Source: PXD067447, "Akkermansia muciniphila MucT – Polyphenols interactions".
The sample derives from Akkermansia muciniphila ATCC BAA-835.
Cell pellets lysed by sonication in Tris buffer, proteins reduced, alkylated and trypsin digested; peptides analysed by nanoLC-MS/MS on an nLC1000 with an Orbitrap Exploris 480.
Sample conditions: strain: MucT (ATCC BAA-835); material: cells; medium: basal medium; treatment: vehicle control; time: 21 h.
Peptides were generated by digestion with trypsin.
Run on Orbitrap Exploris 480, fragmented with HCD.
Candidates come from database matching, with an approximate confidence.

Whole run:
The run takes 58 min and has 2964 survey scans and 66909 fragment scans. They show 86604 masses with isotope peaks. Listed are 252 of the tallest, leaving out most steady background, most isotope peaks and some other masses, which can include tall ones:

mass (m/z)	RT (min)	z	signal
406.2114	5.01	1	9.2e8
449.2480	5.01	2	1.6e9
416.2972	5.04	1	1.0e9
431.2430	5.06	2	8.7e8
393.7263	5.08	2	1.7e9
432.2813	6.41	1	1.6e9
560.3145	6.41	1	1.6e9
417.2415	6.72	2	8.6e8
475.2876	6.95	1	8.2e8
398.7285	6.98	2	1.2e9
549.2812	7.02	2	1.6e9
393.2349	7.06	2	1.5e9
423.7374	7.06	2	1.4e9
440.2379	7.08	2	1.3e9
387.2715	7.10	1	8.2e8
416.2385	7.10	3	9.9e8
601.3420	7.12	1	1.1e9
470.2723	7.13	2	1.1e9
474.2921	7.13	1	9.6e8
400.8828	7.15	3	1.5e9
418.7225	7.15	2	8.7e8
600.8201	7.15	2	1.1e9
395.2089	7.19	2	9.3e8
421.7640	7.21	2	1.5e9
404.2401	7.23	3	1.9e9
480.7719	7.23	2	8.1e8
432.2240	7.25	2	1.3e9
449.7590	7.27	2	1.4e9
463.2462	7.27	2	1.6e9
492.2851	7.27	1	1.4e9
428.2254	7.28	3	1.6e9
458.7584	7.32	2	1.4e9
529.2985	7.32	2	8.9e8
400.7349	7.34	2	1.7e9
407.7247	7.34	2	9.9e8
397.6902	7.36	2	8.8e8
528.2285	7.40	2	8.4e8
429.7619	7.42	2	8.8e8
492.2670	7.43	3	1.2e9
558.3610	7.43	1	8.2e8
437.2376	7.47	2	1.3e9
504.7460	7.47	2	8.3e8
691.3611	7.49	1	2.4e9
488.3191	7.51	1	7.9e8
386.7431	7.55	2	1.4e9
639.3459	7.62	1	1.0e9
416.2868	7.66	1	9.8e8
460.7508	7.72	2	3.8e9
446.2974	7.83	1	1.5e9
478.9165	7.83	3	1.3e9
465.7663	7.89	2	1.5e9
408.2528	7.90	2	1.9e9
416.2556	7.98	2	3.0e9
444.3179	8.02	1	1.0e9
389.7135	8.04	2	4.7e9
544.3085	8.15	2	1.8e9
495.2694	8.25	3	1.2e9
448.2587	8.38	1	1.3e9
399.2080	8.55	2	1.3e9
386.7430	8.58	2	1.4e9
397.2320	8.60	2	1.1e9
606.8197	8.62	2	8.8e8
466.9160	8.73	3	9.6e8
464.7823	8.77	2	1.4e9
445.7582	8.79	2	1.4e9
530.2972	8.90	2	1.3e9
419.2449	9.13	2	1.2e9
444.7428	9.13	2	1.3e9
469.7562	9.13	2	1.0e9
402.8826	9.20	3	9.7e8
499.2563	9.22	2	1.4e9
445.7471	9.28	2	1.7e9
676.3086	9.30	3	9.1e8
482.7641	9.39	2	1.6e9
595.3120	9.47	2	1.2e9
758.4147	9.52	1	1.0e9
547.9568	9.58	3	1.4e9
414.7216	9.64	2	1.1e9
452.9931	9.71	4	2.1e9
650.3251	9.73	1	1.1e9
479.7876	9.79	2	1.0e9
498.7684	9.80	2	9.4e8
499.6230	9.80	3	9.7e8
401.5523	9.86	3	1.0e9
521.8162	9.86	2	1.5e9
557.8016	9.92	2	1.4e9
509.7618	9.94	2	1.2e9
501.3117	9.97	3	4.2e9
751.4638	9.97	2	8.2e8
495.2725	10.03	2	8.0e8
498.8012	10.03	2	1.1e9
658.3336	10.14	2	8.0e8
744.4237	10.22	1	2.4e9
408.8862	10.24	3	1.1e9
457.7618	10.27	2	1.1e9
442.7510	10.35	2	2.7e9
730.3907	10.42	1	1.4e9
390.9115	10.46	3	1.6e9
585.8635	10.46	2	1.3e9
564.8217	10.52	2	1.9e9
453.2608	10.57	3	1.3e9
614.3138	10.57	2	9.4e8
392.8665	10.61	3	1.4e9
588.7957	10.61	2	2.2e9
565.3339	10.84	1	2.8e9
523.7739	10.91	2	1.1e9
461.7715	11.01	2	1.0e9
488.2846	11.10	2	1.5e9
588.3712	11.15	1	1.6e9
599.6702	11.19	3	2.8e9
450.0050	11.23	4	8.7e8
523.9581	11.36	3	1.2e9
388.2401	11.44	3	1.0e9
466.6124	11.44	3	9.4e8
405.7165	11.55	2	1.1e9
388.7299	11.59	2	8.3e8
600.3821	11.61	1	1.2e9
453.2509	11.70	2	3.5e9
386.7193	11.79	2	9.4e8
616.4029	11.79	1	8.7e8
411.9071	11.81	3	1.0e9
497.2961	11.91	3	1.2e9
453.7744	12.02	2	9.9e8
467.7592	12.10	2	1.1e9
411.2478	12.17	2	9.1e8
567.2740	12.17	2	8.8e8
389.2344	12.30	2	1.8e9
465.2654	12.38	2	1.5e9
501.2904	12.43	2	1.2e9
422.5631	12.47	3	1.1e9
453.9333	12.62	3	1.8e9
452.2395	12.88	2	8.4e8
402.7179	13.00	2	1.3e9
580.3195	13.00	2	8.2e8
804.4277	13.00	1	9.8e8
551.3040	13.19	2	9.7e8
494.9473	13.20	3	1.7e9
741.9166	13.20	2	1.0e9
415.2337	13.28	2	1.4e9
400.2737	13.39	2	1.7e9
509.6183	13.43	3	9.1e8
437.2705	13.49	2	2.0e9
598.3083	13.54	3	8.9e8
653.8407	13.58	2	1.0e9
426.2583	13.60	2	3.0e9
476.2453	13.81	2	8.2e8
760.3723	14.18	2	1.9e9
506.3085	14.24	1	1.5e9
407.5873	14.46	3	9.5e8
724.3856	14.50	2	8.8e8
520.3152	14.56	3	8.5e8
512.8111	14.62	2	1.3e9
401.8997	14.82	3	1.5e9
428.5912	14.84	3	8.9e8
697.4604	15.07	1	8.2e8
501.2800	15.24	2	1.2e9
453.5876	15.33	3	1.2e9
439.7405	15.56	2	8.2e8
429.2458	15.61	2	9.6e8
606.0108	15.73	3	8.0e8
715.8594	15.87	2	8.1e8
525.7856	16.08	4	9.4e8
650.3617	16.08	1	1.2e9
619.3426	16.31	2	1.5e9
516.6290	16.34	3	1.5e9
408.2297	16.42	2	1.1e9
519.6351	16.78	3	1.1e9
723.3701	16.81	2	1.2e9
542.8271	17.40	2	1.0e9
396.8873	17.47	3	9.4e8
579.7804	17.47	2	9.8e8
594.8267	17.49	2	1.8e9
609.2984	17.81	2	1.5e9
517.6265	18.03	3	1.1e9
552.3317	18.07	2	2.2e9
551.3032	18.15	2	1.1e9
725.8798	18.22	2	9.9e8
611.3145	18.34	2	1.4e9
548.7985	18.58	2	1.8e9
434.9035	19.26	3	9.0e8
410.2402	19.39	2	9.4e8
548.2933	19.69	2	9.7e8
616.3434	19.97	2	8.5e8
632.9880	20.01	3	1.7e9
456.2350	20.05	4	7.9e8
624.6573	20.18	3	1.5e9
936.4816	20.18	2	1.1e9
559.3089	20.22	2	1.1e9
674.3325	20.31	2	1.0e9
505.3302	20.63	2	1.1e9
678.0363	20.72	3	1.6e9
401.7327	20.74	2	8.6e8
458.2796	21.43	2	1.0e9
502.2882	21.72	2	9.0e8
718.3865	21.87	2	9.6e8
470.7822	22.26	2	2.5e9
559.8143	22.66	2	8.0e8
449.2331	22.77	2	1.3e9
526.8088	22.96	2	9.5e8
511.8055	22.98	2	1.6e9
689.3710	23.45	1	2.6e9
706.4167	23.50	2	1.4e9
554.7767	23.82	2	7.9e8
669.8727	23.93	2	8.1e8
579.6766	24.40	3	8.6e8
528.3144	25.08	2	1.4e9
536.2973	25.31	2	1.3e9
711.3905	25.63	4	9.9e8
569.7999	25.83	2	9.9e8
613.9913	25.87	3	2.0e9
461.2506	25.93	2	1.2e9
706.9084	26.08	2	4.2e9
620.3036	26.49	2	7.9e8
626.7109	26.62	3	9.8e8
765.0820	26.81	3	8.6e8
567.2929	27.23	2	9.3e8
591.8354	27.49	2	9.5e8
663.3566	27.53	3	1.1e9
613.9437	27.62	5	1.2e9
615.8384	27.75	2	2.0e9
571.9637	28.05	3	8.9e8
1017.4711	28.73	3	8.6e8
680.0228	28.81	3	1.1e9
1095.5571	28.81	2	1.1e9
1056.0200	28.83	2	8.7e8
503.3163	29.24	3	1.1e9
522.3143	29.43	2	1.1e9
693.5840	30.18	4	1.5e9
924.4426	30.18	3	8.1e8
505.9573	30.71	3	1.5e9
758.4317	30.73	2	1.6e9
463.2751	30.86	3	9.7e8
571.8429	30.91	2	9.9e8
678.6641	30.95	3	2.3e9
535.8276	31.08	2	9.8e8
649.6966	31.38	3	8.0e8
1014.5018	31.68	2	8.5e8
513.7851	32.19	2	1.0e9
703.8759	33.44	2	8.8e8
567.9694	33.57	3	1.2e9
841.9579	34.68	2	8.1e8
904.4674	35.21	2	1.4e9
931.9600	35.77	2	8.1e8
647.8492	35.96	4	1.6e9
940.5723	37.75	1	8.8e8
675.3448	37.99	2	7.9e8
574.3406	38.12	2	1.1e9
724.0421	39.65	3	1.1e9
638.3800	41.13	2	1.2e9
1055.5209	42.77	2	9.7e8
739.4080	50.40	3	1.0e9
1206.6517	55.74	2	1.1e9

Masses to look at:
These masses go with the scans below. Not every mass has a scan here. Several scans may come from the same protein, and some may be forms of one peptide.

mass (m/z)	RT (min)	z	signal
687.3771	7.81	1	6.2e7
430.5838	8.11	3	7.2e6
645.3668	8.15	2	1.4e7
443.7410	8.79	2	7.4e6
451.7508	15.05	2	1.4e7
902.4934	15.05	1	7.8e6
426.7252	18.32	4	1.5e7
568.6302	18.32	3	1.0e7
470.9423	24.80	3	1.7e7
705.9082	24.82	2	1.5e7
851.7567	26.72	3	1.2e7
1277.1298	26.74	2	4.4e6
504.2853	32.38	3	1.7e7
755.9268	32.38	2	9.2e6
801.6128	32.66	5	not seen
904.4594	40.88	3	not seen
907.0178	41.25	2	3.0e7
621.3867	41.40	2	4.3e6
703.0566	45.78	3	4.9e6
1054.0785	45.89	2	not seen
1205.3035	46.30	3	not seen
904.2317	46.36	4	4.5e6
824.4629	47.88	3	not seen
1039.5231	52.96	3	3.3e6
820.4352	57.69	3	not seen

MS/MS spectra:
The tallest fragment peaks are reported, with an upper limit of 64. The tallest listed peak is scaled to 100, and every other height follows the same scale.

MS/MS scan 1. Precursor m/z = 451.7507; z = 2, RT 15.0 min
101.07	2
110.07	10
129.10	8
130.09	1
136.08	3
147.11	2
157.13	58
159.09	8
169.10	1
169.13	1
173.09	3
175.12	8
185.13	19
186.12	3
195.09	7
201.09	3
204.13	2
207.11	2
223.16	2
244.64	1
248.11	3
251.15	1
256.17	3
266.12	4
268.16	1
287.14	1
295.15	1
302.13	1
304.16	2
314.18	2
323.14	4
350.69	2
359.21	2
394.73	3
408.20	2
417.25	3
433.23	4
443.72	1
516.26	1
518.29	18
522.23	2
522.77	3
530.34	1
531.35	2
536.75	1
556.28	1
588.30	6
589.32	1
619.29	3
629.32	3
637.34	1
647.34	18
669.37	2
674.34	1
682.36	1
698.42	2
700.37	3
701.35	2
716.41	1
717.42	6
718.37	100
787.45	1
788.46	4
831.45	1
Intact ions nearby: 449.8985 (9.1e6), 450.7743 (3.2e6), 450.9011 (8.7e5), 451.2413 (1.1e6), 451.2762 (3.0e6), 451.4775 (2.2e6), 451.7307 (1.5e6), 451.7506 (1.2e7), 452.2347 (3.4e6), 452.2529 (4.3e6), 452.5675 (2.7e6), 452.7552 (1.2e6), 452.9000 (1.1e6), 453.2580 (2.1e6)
Ion assignments: 175.12 y1 +R, 304.16 y2 +E, 417.25 y3 +L, 518.29 y4 +T, 647.34 y5 +E, 718.37 y6 +A, 831.45 y7 +I, 185.13 b2 +AI, 256.17 b3 +A, 287.14 y2-NH3, 629.32 y5-H2O, 700.37 y6-H2O, 157.13 a2, 173.09 internal-AE-CO, 201.09 internal-AE, 302.13 internal-AET
Sequences that fit:
* AIAETLER (99%)

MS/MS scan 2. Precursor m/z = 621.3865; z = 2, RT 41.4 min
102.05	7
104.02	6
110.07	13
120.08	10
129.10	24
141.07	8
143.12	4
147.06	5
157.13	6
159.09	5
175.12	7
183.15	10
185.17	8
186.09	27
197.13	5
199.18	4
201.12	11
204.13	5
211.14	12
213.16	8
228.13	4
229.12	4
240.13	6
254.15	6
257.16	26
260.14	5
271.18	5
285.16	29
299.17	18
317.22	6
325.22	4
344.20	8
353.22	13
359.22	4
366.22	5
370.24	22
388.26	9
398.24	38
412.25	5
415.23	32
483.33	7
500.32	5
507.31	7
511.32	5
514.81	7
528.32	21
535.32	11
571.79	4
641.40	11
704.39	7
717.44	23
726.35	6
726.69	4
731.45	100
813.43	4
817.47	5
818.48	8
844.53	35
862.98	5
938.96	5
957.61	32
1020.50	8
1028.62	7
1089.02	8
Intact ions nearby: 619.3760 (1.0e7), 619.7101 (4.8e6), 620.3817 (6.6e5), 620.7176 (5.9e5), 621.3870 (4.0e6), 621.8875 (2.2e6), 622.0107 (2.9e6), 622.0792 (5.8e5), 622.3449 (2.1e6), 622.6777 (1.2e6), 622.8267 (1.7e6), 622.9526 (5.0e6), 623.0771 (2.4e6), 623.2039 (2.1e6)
Ion assignments: 204.13 y2 +GK, 317.22 y3 +I, 388.26 y4 +A, 535.32 y5 +F, 731.45 y7 +PV, 366.22 y7^2, 844.53 y8 +I, 957.61 y9 +L, 186.09 b3 +GGA, 285.16 b4 +V, 398.24 b5 +L, 511.32 b6 +I, 129.10 y1-H2O, 370.24 y4-H2O, 257.16 a4, 483.33 a6, 183.15 internal-IP-CO, 185.17 internal-VL-CO, 197.13 internal-PV, 211.14 internal-IP, 213.16 internal-VL, 228.13 internal-GAV, 344.20 internal-PVF, 415.23 internal-PVFA, 528.32 internal-PVFAI, 120.08 F immonium
Sequences that fit:
* GGAVLIPVFAIGK (99%)

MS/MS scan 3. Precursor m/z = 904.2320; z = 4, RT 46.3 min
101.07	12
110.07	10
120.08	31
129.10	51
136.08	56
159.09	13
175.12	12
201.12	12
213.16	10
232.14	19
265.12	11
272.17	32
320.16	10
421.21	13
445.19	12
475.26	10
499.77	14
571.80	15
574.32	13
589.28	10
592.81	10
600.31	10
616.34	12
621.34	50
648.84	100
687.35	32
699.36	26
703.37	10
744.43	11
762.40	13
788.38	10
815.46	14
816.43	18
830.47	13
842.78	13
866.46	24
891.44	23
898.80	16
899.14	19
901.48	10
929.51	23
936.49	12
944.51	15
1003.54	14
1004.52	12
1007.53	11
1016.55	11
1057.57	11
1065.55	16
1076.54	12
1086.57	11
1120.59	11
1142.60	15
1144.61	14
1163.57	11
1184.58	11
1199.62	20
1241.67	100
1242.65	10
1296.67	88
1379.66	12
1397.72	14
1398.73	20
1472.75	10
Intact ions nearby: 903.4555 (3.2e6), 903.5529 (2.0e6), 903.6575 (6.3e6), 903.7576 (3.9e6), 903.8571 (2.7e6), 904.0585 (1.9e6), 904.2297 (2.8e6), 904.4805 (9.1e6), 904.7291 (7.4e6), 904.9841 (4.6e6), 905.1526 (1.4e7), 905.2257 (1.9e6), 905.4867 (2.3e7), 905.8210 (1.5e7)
Ion assignments: 175.12 y1 +R, 232.14 y2 +G, 475.26 y4 +KD, 159.09 y4^3, 703.37 y6 +LD, 1142.60 y10, 571.80 y10^2, 1199.62 y11 +G, 600.31 y11^2, 1296.67 y12 +P, 648.84 y12^2, 1397.72 y13 +T, 699.36 y13^2, 898.80 y26^3, 936.49 y27^3 +L, 320.16 b3 +GVY, 421.21 b4 +T, 1163.57 b11, 589.28 b5-H2O, 129.10 a2, 201.12 internal-SL, 213.16 internal-LV, 265.12 internal-YT, 136.08 Y immonium, 1398.73 y13 13C
Sequences that fit:
* GVYTWSLLGADGRPYAPSLVLTPGPGWVLDKDGR (90%)

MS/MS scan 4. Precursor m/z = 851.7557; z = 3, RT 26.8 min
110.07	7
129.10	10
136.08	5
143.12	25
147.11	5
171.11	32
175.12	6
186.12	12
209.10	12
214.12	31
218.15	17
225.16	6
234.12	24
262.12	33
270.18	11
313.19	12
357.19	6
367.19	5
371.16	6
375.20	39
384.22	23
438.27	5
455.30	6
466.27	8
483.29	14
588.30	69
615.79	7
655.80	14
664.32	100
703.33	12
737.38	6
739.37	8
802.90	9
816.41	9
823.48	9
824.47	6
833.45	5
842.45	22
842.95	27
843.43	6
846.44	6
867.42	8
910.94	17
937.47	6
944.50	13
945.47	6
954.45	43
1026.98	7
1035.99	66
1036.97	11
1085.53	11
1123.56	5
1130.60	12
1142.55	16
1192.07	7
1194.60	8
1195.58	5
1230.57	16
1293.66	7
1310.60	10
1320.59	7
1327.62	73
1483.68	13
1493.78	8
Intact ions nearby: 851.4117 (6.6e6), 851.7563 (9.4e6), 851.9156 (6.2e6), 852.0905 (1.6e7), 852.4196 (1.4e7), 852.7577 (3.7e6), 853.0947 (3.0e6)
Ion assignments: 147.11 y1 +K, 218.15 y2 +A, 588.30 y6, 703.33 y7 +D, 816.41 y8 +L, 944.50 y9 +K, 1130.60 y11 +SV, 737.38 y14^2 +TNQ, 802.90 y15^2 +M, 867.42 y16^2 +E, 910.94 y17^2 +S, 954.45 y18^2 +S, 1035.99 y19^2 +Y, 1085.53 y20^2 +V, 1142.55 y21^2 +N, 1192.07 y22^2 +V, 171.11 b2 +AV, 270.18 b3 +V, 384.22 b4 +N, 483.29 b5 +V, 129.10 y1-H2O, 1026.98 y19-H2O^2, 367.19 b4-NH3, 466.27 b5-NH3, 143.12 a2, 455.30 a5, 186.12 internal-VN-CO, 214.12 internal-VN, 313.19 internal-VVN, 371.16 internal-DPSA, 136.08 Y immonium
Sequences that fit:
* AVVNVYSSEMTNQSVKLDPSADAK (99%)

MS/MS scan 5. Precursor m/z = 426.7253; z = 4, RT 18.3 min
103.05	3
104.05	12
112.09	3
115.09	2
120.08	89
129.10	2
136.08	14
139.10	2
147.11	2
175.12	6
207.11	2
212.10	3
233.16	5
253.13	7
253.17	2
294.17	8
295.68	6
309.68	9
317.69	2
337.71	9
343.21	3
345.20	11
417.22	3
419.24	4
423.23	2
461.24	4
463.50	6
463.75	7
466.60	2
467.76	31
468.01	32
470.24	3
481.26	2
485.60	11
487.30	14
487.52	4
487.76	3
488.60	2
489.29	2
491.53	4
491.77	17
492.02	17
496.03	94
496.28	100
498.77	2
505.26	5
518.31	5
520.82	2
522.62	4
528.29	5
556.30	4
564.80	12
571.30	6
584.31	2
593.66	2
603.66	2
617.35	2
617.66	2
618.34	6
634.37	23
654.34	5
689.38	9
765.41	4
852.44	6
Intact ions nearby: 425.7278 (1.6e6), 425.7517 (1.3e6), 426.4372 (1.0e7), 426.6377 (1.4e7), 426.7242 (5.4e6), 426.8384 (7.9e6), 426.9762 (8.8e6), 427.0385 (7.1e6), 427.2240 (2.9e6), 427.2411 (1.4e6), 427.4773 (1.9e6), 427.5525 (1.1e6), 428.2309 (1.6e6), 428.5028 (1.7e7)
Ion assignments: 147.11 y1 +K, 487.30 y4 +SRP, 634.37 y5 +F, 317.69 y5^2, 765.41 y6 +M, 294.17 b2 +RH, 505.26 b4 +PN, 253.13 b4^2, 618.34 b5 +I, 309.68 b5^2, 689.38 b6 +A, 345.20 b6^2, 852.44 b7 +Y, 470.24 b8^2 +S, 129.10 y1-H2O, 461.24 b8-H2O^2, 104.05 M immonium, 112.09 R-NH3 immonium, 120.08 F immonium, 136.08 Y immonium
Sequences that fit:
* RHPNIAYSMFSRPK (99%)

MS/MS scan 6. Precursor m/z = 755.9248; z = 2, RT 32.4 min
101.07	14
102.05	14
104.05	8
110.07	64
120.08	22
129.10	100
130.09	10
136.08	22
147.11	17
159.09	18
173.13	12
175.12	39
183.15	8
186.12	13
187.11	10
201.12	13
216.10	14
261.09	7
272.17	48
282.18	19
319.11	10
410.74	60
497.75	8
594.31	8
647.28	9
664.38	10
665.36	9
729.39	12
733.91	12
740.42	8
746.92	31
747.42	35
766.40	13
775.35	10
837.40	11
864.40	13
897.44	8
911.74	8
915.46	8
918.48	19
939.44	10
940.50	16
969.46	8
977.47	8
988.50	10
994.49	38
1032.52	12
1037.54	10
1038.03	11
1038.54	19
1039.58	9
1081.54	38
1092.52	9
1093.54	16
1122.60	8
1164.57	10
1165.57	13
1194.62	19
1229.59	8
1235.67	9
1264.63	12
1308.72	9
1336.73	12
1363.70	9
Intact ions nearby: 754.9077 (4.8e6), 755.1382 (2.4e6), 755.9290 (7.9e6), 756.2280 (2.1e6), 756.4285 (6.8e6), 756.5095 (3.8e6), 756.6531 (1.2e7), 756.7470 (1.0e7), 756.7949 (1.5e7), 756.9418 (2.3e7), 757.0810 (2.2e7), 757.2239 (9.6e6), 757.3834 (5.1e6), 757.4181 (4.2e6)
Ion assignments: 175.12 y1 +R, 664.38 y6, 410.74 y7^2 +R, 187.11 b2 +VS, 1122.60 b10, 1235.67 b11 +L, 1336.73 b12 +T, 918.48 y8-NH3, 1081.54 y9-NH3, 1194.62 y10-NH3, 282.18 b3-H2O, 746.92 precursor-H2O^2, 747.42 precursor-NH3^2, 120.08 F immonium, 136.08 Y immonium
Sequences that fit:
* VSLLYDRFAGLTR (99%)

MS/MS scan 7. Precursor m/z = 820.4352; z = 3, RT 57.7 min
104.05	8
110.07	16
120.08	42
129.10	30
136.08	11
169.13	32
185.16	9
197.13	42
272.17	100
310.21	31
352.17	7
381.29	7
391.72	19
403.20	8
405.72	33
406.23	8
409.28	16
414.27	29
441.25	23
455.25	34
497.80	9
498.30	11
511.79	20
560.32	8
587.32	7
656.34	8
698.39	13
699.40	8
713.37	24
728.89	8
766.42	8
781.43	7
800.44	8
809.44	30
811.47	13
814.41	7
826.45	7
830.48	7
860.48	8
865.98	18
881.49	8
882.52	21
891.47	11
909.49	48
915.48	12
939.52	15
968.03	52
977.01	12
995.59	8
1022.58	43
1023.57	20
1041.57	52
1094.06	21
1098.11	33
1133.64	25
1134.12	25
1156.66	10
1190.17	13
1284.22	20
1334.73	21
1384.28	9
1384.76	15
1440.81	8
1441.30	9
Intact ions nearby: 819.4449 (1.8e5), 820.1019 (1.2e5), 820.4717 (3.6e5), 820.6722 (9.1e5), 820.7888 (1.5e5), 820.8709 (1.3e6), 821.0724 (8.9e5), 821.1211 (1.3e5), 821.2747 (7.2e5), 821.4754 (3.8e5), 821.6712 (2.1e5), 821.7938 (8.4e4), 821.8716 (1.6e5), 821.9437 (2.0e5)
Ion assignments: none
Sequences that fit: no confident match
Some peaks fit a peptide that may have been co-isolated: VKHSGGFPVIPVIVTGMLALFGFLGYQILKDKEEPVAK [z=5] - 414.27 y4, 713.37 b7, 909.49 b9, 915.48 y8, 1022.58 b10, 1156.66 y10

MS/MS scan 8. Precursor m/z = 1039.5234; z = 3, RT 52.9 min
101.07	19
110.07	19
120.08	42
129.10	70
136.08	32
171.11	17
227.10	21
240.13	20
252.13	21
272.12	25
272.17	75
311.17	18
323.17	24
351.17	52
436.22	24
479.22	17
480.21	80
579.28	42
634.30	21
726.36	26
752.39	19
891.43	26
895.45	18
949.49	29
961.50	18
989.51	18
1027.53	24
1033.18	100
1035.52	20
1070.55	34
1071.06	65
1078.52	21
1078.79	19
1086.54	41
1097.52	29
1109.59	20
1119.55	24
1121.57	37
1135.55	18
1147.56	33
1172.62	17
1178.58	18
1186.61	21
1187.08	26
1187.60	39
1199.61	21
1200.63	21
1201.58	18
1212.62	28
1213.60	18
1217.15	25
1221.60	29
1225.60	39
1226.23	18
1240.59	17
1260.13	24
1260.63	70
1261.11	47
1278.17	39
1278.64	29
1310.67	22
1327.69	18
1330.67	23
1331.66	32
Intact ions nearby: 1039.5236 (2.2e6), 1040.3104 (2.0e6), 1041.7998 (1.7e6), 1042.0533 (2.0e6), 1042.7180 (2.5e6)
Ion assignments: 436.22 y4, 949.49 y9, 1086.54 y10 +H, 1199.61 y11 +L, 1330.67 y12 +M, 1070.55 y21^2, 1186.61 y23^2 +MT, 1260.13 y24^2 +F, 129.10 y1-H2O, 351.17 b4-NH3, 479.22 b5-H2O, 480.21 b5-NH3, 579.28 b6-NH3, 726.36 b7-NH3, 1331.66 b26-NH3^2, 101.07 a1, 1033.18 precursor-NH3^3, 240.13 internal-PAA, 272.12 internal-AAE, 311.17 internal-PAAA, 110.07 H immonium, 120.08 F immonium, 1071.06 y21^2 13C, 1260.63 y24^2 13C
Sequences that fit:
* QPAAEVFMTPAAAALSEVMLHNSVNVMSAK with an M+2 precursor (90%)

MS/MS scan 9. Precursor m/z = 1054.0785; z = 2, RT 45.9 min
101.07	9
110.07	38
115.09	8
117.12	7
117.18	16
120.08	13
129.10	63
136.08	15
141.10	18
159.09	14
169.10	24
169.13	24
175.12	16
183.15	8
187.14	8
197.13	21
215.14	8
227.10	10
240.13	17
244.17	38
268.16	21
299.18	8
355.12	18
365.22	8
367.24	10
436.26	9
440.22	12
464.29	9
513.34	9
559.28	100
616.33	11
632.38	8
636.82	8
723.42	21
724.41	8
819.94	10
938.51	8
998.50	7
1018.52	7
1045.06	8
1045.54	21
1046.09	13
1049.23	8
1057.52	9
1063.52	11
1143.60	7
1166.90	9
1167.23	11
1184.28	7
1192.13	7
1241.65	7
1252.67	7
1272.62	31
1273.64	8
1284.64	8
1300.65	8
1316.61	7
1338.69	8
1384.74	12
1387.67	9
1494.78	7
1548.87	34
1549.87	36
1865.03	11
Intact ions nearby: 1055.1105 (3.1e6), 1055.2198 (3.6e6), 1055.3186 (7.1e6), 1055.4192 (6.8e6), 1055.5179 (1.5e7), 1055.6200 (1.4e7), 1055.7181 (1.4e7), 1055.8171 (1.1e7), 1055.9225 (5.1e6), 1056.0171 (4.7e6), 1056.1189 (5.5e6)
Ion assignments: 175.12 y1 +R, 559.28 y5, 1384.74 y13, 299.18 b3 +AAR, 723.42 b7, 1548.87 b15, 115.09 a2, 440.22 internal-LNDP, 1549.87 b15 13C
Sequences that fit:
* AARPVLDLLGSILNDPESAR (60%)
* something else (40%)

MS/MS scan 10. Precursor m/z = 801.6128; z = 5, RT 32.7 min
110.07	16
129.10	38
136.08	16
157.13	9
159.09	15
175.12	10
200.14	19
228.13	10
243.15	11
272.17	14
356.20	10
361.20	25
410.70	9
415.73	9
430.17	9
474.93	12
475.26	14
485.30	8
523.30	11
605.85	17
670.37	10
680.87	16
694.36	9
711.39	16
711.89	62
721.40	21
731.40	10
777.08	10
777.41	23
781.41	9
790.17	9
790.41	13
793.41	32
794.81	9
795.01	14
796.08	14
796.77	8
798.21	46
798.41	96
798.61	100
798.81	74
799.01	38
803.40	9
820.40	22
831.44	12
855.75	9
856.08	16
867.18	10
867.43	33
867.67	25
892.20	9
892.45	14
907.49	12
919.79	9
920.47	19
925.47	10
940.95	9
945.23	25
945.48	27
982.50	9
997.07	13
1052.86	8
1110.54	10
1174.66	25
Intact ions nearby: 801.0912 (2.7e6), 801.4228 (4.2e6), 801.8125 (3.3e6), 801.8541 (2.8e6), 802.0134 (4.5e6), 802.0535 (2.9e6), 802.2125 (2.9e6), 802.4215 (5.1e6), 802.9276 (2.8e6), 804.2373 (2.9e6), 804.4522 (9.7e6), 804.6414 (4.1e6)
Ion assignments: 175.12 y1 +R, 485.30 y4 +PGR, 243.15 y4^2, 711.39 y6 +PE, 356.20 y6^2, 605.85 y11^2, 711.89 y13^2 +PD, 474.93 y13^3, 777.41 y14^2 +M, 925.47 y24^3, 1052.86 y28^3, 228.13 b2 +QV, 694.36 y6-NH3, 831.44 b8-NH3, 415.73 b8-H2O^2, 200.14 a2, 798.21 precursor-NH3^5, 110.07 H immonium, 159.09 W immonium, 475.26 y13^3 13C, 798.41 precursor-NH3^5 13C, 798.61 precursor-NH3^5 13C2, 798.81 precursor-NH3^5 13C3
Sequences that fit:
* QVVLVHGDPDAVEWMHHTLSAKMPDSTIVVPEPGRR (90%)

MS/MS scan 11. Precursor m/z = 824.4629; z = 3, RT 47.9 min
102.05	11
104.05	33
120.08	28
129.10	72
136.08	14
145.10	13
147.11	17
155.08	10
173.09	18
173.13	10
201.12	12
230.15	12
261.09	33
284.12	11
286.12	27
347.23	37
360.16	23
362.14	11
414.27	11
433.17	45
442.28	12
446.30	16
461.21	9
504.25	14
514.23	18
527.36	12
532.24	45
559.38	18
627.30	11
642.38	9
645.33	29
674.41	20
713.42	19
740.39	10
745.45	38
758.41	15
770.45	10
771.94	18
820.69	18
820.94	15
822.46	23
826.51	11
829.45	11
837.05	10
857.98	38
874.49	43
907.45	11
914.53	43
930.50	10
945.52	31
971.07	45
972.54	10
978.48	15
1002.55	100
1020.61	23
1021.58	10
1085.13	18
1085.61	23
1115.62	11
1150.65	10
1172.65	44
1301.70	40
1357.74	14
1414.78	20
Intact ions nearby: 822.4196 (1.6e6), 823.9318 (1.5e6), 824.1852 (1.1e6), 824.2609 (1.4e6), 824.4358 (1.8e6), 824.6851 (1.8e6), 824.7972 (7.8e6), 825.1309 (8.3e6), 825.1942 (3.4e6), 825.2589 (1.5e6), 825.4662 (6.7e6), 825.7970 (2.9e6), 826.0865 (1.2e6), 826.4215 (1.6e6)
Ion assignments: none
Sequences that fit: not identified
Some peaks fit a peptide that may have been co-isolated: ATMEVILATKIEGLGAEADLVTVK [z=3] - 147.11 y1, 173.09 b2, 347.23 y3, 433.17 b4, 446.30 y4, 532.24 b5, 559.38 y5, 645.33 b6, 674.41 y6, 745.45 y7, 758.41 b7, 829.45 b8, 874.49 y8, 930.50 b9, 945.52 y9, 1002.55 y10, 1172.65 y12, 1301.70 y13, 1357.74 b13, 1414.78 y14

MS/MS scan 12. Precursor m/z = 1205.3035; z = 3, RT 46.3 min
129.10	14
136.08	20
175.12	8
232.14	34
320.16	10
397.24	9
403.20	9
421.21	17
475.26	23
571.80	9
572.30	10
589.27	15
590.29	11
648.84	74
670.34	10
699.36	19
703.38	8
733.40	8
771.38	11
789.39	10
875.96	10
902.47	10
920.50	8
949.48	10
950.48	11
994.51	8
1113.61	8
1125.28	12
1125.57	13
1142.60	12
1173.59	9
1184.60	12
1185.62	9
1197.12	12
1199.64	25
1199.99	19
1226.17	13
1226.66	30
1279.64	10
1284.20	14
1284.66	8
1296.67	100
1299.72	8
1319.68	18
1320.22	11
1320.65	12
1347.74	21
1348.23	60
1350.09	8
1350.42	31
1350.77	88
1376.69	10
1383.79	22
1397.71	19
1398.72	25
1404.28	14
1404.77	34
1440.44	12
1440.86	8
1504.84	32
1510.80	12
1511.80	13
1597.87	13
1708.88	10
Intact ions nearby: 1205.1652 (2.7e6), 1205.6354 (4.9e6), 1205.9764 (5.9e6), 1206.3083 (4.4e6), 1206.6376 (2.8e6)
The same neutral mass as scan 3, at another charge and at about the same time. Recurring here: scan 3's y6, y10, y10^2, y11, y12, y12^2, y13 and y13^2.
Ion assignments: 175.12 y1 +R, 232.14 y2 +G, 475.26 y4 +KD, 590.29 y5 +D, 703.38 y6 +L, 1142.60 y10, 571.80 y10^2, 1199.64 y11 +G, 1296.67 y12 +P, 648.84 y12^2, 1397.71 y13 +T, 699.36 y13^2, 1510.80 y14 +L, 1226.17 y23^2, 320.16 b3 +GVY, 421.21 b4 +T, 920.50 b8, 1376.69 b13, 1125.57 y10-NH3, 1279.64 y12-NH3, 403.20 b4-H2O, 589.27 b5-H2O, 789.39 b7-H2O, 902.47 b8-H2O, 994.51 b19-NH3^2, 129.10 a2, 397.24 internal-PSLV, 136.08 Y immonium, 572.30 y10^2 13C, 1398.72 y13 13C, 1511.80 y14 13C
Sequences that fit:
* GVYTWSLLGADGRPYAPSLVLTPGPGWVLDKDGR (90%)

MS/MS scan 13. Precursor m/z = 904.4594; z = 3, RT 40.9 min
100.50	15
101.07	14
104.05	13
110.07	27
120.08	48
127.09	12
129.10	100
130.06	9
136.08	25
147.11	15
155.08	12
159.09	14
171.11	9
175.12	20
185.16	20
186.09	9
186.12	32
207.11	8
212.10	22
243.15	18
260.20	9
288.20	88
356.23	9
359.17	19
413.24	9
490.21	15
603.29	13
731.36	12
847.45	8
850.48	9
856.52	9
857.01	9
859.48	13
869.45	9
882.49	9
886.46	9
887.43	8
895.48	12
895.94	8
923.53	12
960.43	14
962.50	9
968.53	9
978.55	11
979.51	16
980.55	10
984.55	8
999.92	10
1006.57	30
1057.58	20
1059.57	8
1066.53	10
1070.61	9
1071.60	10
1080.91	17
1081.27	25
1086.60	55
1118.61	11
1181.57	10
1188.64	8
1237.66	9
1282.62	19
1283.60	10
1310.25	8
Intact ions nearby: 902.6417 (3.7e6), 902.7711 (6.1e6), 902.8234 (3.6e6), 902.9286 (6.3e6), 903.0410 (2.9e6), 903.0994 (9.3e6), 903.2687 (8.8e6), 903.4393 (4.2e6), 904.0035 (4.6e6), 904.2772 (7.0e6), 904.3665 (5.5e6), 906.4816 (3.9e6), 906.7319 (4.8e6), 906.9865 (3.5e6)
Ion assignments: none
Sequences that fit: unidentified

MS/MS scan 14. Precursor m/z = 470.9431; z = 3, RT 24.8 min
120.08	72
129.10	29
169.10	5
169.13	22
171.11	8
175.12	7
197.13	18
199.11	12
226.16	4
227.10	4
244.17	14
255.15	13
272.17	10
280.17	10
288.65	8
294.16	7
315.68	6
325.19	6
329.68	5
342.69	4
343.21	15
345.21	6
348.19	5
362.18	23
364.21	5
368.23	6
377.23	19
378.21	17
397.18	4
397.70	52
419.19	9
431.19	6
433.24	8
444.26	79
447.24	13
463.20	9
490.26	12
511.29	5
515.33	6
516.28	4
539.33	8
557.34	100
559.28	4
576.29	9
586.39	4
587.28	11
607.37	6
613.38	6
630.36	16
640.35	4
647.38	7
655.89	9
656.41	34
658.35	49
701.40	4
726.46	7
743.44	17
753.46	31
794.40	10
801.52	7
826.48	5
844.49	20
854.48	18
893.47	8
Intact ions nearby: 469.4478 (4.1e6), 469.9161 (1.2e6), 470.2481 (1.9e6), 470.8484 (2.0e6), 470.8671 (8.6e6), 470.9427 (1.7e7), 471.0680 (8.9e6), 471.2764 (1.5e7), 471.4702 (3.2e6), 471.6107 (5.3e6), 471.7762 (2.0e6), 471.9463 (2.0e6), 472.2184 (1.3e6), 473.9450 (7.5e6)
Ion assignments: 175.12 y1 +R, 272.17 y2 +P, 343.21 y3 +A, 444.26 y4 +T, 557.34 y5 +L, 656.41 y6 +V, 753.46 y7 +P, 377.23 y7^2, 490.26 b4, 294.16 b5^2 +P, 658.35 b6 +A, 329.68 b6^2, 378.21 b7^2 +P, 854.48 b8 +V, 255.15 y2-NH3, 539.33 y5-H2O, 368.23 y7-H2O^2, 325.19 b3-H2O, 640.35 b6-H2O, 630.36 a6, 826.48 a8, 169.10 internal-PA, 169.13 internal-PV-CO, 197.13 internal-PV, 431.19 internal-DFPA, 120.08 F immonium
Sequences that fit:
* VKDFPAPVLTAPR (99%)
Probable co-eluting peptide: HTSHLFAVFPGNQISKLKTPK [z=5] - 244.17 y2, 345.21 y3, 576.29 b5, 586.39 y5, 794.40 b7, 801.52 y7, 893.47 b8

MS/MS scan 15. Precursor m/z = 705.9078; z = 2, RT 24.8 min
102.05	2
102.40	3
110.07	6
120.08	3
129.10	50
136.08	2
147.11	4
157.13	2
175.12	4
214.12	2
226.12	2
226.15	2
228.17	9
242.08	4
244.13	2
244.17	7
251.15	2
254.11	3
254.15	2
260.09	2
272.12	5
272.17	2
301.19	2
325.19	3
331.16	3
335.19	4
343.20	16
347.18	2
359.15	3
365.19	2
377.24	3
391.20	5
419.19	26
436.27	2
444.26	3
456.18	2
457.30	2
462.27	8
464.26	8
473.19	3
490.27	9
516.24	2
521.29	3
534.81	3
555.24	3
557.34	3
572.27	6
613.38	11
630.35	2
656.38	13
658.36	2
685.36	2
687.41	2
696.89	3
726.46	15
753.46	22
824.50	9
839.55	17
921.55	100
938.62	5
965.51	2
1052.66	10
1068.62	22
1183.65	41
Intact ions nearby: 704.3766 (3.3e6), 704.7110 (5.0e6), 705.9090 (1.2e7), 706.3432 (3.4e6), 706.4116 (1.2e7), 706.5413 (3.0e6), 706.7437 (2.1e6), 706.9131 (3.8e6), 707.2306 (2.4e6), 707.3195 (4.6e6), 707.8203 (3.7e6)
The same neutral mass as scan 14, at another charge and at about the same time. Shared peaks include scan 14's b4, b6, y1, y2, y4, y5, y7 and y7^2.
Ion assignments: 175.12 y1 +R, 272.17 y2 +P, 444.26 y4 +TA, 557.34 y5 +L, 753.46 y7 +PV, 377.24 y7^2, 824.50 y8 +A, 921.55 y9 +P, 1183.65 y11 +DF, 656.38 y12^2 +K, 228.17 b2 +VK, 343.20 b3 +D, 490.27 b4 +F, 658.36 b6 +PA, 1068.62 b10, 534.81 b10^2, 325.19 b3-H2O, 462.27 a4, 244.13 internal-KD, 391.20 internal-KDF, 120.08 F immonium
Sequences that fit:
* VKDFPAPVLTAPR (99%)
Probable co-eluting peptide: DSGVNVIIGVRPGK [z=2] - 147.11 y1, 260.09 b3, 301.19 y3, 572.27 b6, 613.38 y6, 726.46 y7, 839.55 y8, 938.62 y9, 1052.66 y10

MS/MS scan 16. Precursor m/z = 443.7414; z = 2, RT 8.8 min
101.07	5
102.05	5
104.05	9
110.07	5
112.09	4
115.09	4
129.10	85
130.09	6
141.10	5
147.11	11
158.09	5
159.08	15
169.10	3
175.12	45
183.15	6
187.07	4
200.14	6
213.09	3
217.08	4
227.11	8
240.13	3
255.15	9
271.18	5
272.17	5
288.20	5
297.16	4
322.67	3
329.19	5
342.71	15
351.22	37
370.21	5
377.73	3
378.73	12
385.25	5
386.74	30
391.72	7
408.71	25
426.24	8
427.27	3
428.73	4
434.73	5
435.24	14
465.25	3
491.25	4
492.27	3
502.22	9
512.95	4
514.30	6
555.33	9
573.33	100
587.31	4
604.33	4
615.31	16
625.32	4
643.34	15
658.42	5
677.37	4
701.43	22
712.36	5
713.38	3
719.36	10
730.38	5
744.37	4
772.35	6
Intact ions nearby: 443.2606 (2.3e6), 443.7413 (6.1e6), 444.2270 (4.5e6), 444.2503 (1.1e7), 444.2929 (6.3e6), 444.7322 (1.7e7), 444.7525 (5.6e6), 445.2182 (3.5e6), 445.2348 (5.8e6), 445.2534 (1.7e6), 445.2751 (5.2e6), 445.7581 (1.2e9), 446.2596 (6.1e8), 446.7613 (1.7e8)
Ion assignments: 175.12 y1 +R, 272.17 y2 +P, 385.25 y3 +L, 514.30 y4 +E, 643.34 y5 +E, 502.22 b4, 615.31 b5 +L, 712.36 b6 +P, 158.09 y1-NH3, 255.15 y2-NH3, 227.11 b2-NH3, 587.31 a5, 434.73 precursor-H2O^2, 102.05 E immonium, 112.09 R-NH3 immonium
Sequences that fit:
* SREELPR (99%)

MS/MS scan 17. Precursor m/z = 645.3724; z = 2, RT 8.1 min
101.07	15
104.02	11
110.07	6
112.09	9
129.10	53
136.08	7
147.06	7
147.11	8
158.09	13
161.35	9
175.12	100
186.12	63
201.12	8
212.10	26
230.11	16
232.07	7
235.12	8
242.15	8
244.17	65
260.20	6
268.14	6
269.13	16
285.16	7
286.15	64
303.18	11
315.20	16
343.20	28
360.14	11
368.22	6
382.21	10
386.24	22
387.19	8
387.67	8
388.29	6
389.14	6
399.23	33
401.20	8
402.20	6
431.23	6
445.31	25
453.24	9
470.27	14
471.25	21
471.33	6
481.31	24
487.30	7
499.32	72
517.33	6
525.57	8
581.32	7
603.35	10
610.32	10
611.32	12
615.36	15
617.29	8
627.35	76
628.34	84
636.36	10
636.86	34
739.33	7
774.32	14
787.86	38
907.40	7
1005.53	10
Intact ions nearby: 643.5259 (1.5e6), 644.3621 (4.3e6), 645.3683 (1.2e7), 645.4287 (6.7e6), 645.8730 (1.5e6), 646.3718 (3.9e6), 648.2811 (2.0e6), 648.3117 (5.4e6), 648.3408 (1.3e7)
Ion assignments: 175.12 y1 +R, 1005.53 y8, 581.32 y9^2 +R, 158.09 y1-NH3, 636.36 precursor-H2O^2, 636.86 precursor-NH3^2, 112.09 R-NH3 immonium
Sequences that fit:
* KRTEKEVLMR (90%)

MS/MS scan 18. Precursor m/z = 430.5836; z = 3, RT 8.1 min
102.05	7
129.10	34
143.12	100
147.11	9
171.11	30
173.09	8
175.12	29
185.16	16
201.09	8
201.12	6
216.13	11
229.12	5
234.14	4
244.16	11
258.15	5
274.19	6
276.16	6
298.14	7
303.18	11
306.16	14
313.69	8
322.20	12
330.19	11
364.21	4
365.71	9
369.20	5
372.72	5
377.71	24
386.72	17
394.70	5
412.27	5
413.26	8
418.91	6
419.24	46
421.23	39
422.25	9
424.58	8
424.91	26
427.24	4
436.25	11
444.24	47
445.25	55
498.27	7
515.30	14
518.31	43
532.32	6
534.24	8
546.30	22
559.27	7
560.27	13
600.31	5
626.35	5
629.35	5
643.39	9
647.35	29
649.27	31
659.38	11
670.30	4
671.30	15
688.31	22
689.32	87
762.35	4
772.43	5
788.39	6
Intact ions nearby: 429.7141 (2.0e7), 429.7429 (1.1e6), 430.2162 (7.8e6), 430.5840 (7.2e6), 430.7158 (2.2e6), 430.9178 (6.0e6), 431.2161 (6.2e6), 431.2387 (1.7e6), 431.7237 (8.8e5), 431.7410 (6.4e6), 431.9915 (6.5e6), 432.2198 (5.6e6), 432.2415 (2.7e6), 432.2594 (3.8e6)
Ion assignments: 175.12 y1 +R, 306.16 y2 +M, 419.24 y3 +L, 518.31 y4 +V, 647.35 y5 +E, 515.30 b4, 258.15 b4^2, 643.39 b5 +K, 322.20 b5^2, 772.43 b6 +E, 386.72 b6^2, 436.25 b7^2 +V, 629.35 y5-H2O, 498.27 b4-NH3, 626.35 b5-NH3, 313.69 b5-NH3^2, 377.71 b6-H2O^2, 424.58 precursor-H2O^3, 424.91 precursor-NH3^3, 102.05 E immonium
Sequences that fit:
* KRTEKEVLMR (99%)

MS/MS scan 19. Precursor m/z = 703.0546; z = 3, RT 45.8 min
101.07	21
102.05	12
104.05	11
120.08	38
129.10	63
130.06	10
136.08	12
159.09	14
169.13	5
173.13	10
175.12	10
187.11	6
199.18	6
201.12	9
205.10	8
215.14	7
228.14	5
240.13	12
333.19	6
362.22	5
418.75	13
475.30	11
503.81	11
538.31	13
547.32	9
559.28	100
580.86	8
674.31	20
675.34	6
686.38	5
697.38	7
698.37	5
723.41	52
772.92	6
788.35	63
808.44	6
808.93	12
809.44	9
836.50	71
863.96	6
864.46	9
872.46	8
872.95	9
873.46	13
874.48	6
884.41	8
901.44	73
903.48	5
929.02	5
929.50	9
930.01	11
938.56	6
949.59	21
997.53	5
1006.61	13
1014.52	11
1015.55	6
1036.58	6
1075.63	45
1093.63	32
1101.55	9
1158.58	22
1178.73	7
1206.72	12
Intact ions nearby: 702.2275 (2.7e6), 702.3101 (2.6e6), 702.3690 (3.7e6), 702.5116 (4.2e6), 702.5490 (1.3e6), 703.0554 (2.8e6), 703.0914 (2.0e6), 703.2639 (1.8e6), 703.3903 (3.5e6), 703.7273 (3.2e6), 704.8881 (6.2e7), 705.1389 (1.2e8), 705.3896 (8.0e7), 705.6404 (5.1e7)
Ion assignments: 175.12 y1 +R, 333.19 y3 +SA, 559.28 y5 +PE, 674.31 y6 +D, 788.35 y7 +N, 901.44 y8 +L, 1014.52 y9 +I, 1101.55 y10 +S, 1158.58 y11 +G, 723.41 b7, 362.22 b7^2, 836.50 b8 +L, 418.75 b8^2, 949.59 b9 +L, 475.30 b9^2, 1006.61 b10 +G, 503.81 b10^2, 1093.63 b11 +S, 547.32 b11^2, 1206.72 b12 +I, 884.41 y8-NH3, 1075.63 b11-H2O, 538.31 b11-H2O^2, 1178.73 a12, 697.38 precursor-NH3^3, 173.13 internal-SI-CO, 201.12 internal-SI, 228.14 internal-LN, 102.05 E immonium
Sequences that fit:
* AARPVLDLLGSILNDPESAR (99%)

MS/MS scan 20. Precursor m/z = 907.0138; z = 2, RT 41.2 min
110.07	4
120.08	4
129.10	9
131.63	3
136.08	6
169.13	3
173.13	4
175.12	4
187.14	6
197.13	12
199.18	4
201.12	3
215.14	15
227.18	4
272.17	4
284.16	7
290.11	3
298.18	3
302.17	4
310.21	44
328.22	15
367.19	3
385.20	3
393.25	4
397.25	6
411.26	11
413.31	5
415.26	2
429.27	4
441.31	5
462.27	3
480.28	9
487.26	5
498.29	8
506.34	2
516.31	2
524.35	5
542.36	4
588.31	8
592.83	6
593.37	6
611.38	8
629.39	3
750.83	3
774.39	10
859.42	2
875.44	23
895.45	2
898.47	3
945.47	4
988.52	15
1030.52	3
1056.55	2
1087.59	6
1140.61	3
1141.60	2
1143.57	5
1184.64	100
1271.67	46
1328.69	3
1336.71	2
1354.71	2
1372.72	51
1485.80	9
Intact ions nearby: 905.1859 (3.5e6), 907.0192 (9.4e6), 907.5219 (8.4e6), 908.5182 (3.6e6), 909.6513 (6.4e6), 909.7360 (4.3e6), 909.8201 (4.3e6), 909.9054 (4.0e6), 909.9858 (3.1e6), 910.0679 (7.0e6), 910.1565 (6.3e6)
Ion assignments: 175.12 y1 +R, 272.17 y2 +P, 487.26 y5 +GGT, 588.31 y6 +T, 774.39 y7 +W, 875.44 y8 +T, 988.52 y9 +I, 1087.59 y10 +V, 1184.64 y11 +P, 592.83 y11^2, 1271.67 y12 +S, 1372.72 y13 +T, 1485.80 y14 +L, 215.14 b2 +LT, 328.22 b3 +L, 441.31 b4 +L, 542.36 b5 +T, 629.39 b6 +S, 1354.71 y13-H2O, 197.13 b2-H2O, 310.21 b3-H2O, 524.35 b5-H2O, 611.38 b6-H2O, 187.14 a2, 413.31 a4, 199.18 internal-LL-CO, 227.18 internal-LL, 284.16 internal-SPV, 302.17 internal-LTS, 397.25 internal-SPVI, 411.26 internal-PVIT, 415.26 internal-LLTS, 429.27 internal-TLLT
Sequences that fit:
* LTLLTSPVITWTGGTPR (99%)

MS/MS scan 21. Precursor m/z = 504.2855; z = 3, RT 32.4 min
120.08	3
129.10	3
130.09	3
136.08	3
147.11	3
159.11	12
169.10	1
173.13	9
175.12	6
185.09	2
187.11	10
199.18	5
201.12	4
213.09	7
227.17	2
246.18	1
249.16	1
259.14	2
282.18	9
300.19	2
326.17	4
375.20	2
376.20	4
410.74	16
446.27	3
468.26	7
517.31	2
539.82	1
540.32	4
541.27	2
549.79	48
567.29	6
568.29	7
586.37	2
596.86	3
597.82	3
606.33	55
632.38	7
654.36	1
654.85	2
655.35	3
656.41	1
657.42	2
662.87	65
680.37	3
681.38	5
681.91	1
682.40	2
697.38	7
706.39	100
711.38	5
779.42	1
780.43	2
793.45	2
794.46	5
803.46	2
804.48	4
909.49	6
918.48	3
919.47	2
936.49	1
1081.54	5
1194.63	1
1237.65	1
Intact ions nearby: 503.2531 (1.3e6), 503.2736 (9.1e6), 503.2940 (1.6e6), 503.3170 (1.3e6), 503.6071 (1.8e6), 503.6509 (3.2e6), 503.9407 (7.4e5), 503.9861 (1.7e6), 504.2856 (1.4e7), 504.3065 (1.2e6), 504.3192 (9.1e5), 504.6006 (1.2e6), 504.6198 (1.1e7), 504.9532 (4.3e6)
The same neutral mass as scan 6, in a different charge state and at about the same time. Shared peaks include that scan's b2, y1 and y7^2.
Ion assignments: 175.12 y1 +R, 446.27 y4 +GLT, 517.31 y5 +A, 410.74 y7^2 +RF, 468.26 y8^2 +D, 549.79 y9^2 +Y, 606.33 y10^2 +L, 662.87 y11^2 +L, 706.39 y12^2 +S, 187.11 b2 +VS, 300.19 b3 +L, 259.14 y2-NH3, 918.48 y8-NH3, 1081.54 y9-NH3, 541.27 y9-NH3^2, 1194.63 y10-NH3, 597.82 y10-NH3^2, 654.36 y11-NH3^2, 697.38 y12-H2O^2, 169.10 b2-H2O, 282.18 b3-H2O, 159.11 a2, 173.13 internal-SL-CO, 199.18 internal-LL-CO, 201.12 internal-SL, 227.17 internal-LL, 120.08 F immonium, 136.08 Y immonium
Sequences that fit:
* VSLLYDRFAGLTR (99%)

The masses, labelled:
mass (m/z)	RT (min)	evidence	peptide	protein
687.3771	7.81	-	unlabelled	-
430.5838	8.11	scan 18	KRTEKEVLMR	Uncharacterized protein (B2UR77)
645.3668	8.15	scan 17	KRTEKEVLMR	Uncharacterized protein (B2UR77)
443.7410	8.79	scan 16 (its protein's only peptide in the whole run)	SREELPR	Hydrogenase maturation protease (B2UPR2) (rests on one peptide)
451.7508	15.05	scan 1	AIAETLER	Beta-lactamase domain protein (B2UN86)
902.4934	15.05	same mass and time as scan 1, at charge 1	AIAETLER	Beta-lactamase domain protein (B2UN86)
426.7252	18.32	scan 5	RHPNIAYSMFSRPK	Uncharacterized protein (B2UNR6)
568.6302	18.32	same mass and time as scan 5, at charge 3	RHPNIAYSMFSRPK	Uncharacterized protein (B2UNR6)
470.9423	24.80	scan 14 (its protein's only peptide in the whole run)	VKDFPAPVLTAPR	mnmE (rests on one peptide)
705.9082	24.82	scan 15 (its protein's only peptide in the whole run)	VKDFPAPVLTAPR	mnmE (rests on one peptide)
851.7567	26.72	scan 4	AVVNVYSSEMTNQSVKLDPSADAK	Uncharacterized protein (B2UNR6)
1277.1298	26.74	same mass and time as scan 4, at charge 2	AVVNVYSSEMTNQSVKLDPSADAK	Uncharacterized protein (B2UNR6)
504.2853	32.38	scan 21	VSLLYDRFAGLTR	Beta-lactamase domain protein (B2UN86)
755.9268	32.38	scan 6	VSLLYDRFAGLTR	Beta-lactamase domain protein (B2UN86)
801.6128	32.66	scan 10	QVVLVHGDPDAVEWMHHTLSAKMPDSTIVVPEPGRR	Beta-lactamase domain protein (B2UN86)
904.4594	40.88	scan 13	unlabelled	-
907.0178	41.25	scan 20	LTLLTSPVITWTGGTPR	Uncharacterized protein (B2UNR6)
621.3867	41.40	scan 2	GGAVLIPVFAIGK	Beta-lactamase domain protein (B2UN86)
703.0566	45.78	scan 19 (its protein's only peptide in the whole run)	AARPVLDLLGSILNDPESAR	Transcriptional regulator, TetR family (B2UQZ9) (rests on one peptide)
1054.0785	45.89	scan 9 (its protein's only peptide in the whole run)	AARPVLDLLGSILNDPESAR (uncertain)	Transcriptional regulator, TetR family (B2UQZ9), if the peptide is right (rests on one peptide)
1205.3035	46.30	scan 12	GVYTWSLLGADGRPYAPSLVLTPGPGWVLDKDGR	Uncharacterized protein (B2UNR6)
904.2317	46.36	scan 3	GVYTWSLLGADGRPYAPSLVLTPGPGWVLDKDGR	Uncharacterized protein (B2UNR6)
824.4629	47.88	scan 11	unlabelled	-
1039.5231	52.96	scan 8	QPAAEVFMTPAAAALSEVMLHNSVNVMSAK with an M+2 precursor	Beta-lactamase domain protein (B2UN86)
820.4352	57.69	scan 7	unlabelled	-

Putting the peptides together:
- Scans 1, 2, 6, 8, 10 and 21: 5 peptides of Beta-lactamase domain protein (Amuc_1883, B2UN86). These scans cover residues 77-106, 227-247, 279-291 and 416-451 of its 456 residues.
- Scans 3, 4, 5, 12 and 20: 4 peptides of Uncharacterized protein (Amuc_1969, B2UNR6). These scans cover residues 225-265, 273-306 and 395-408 of its 471 residues.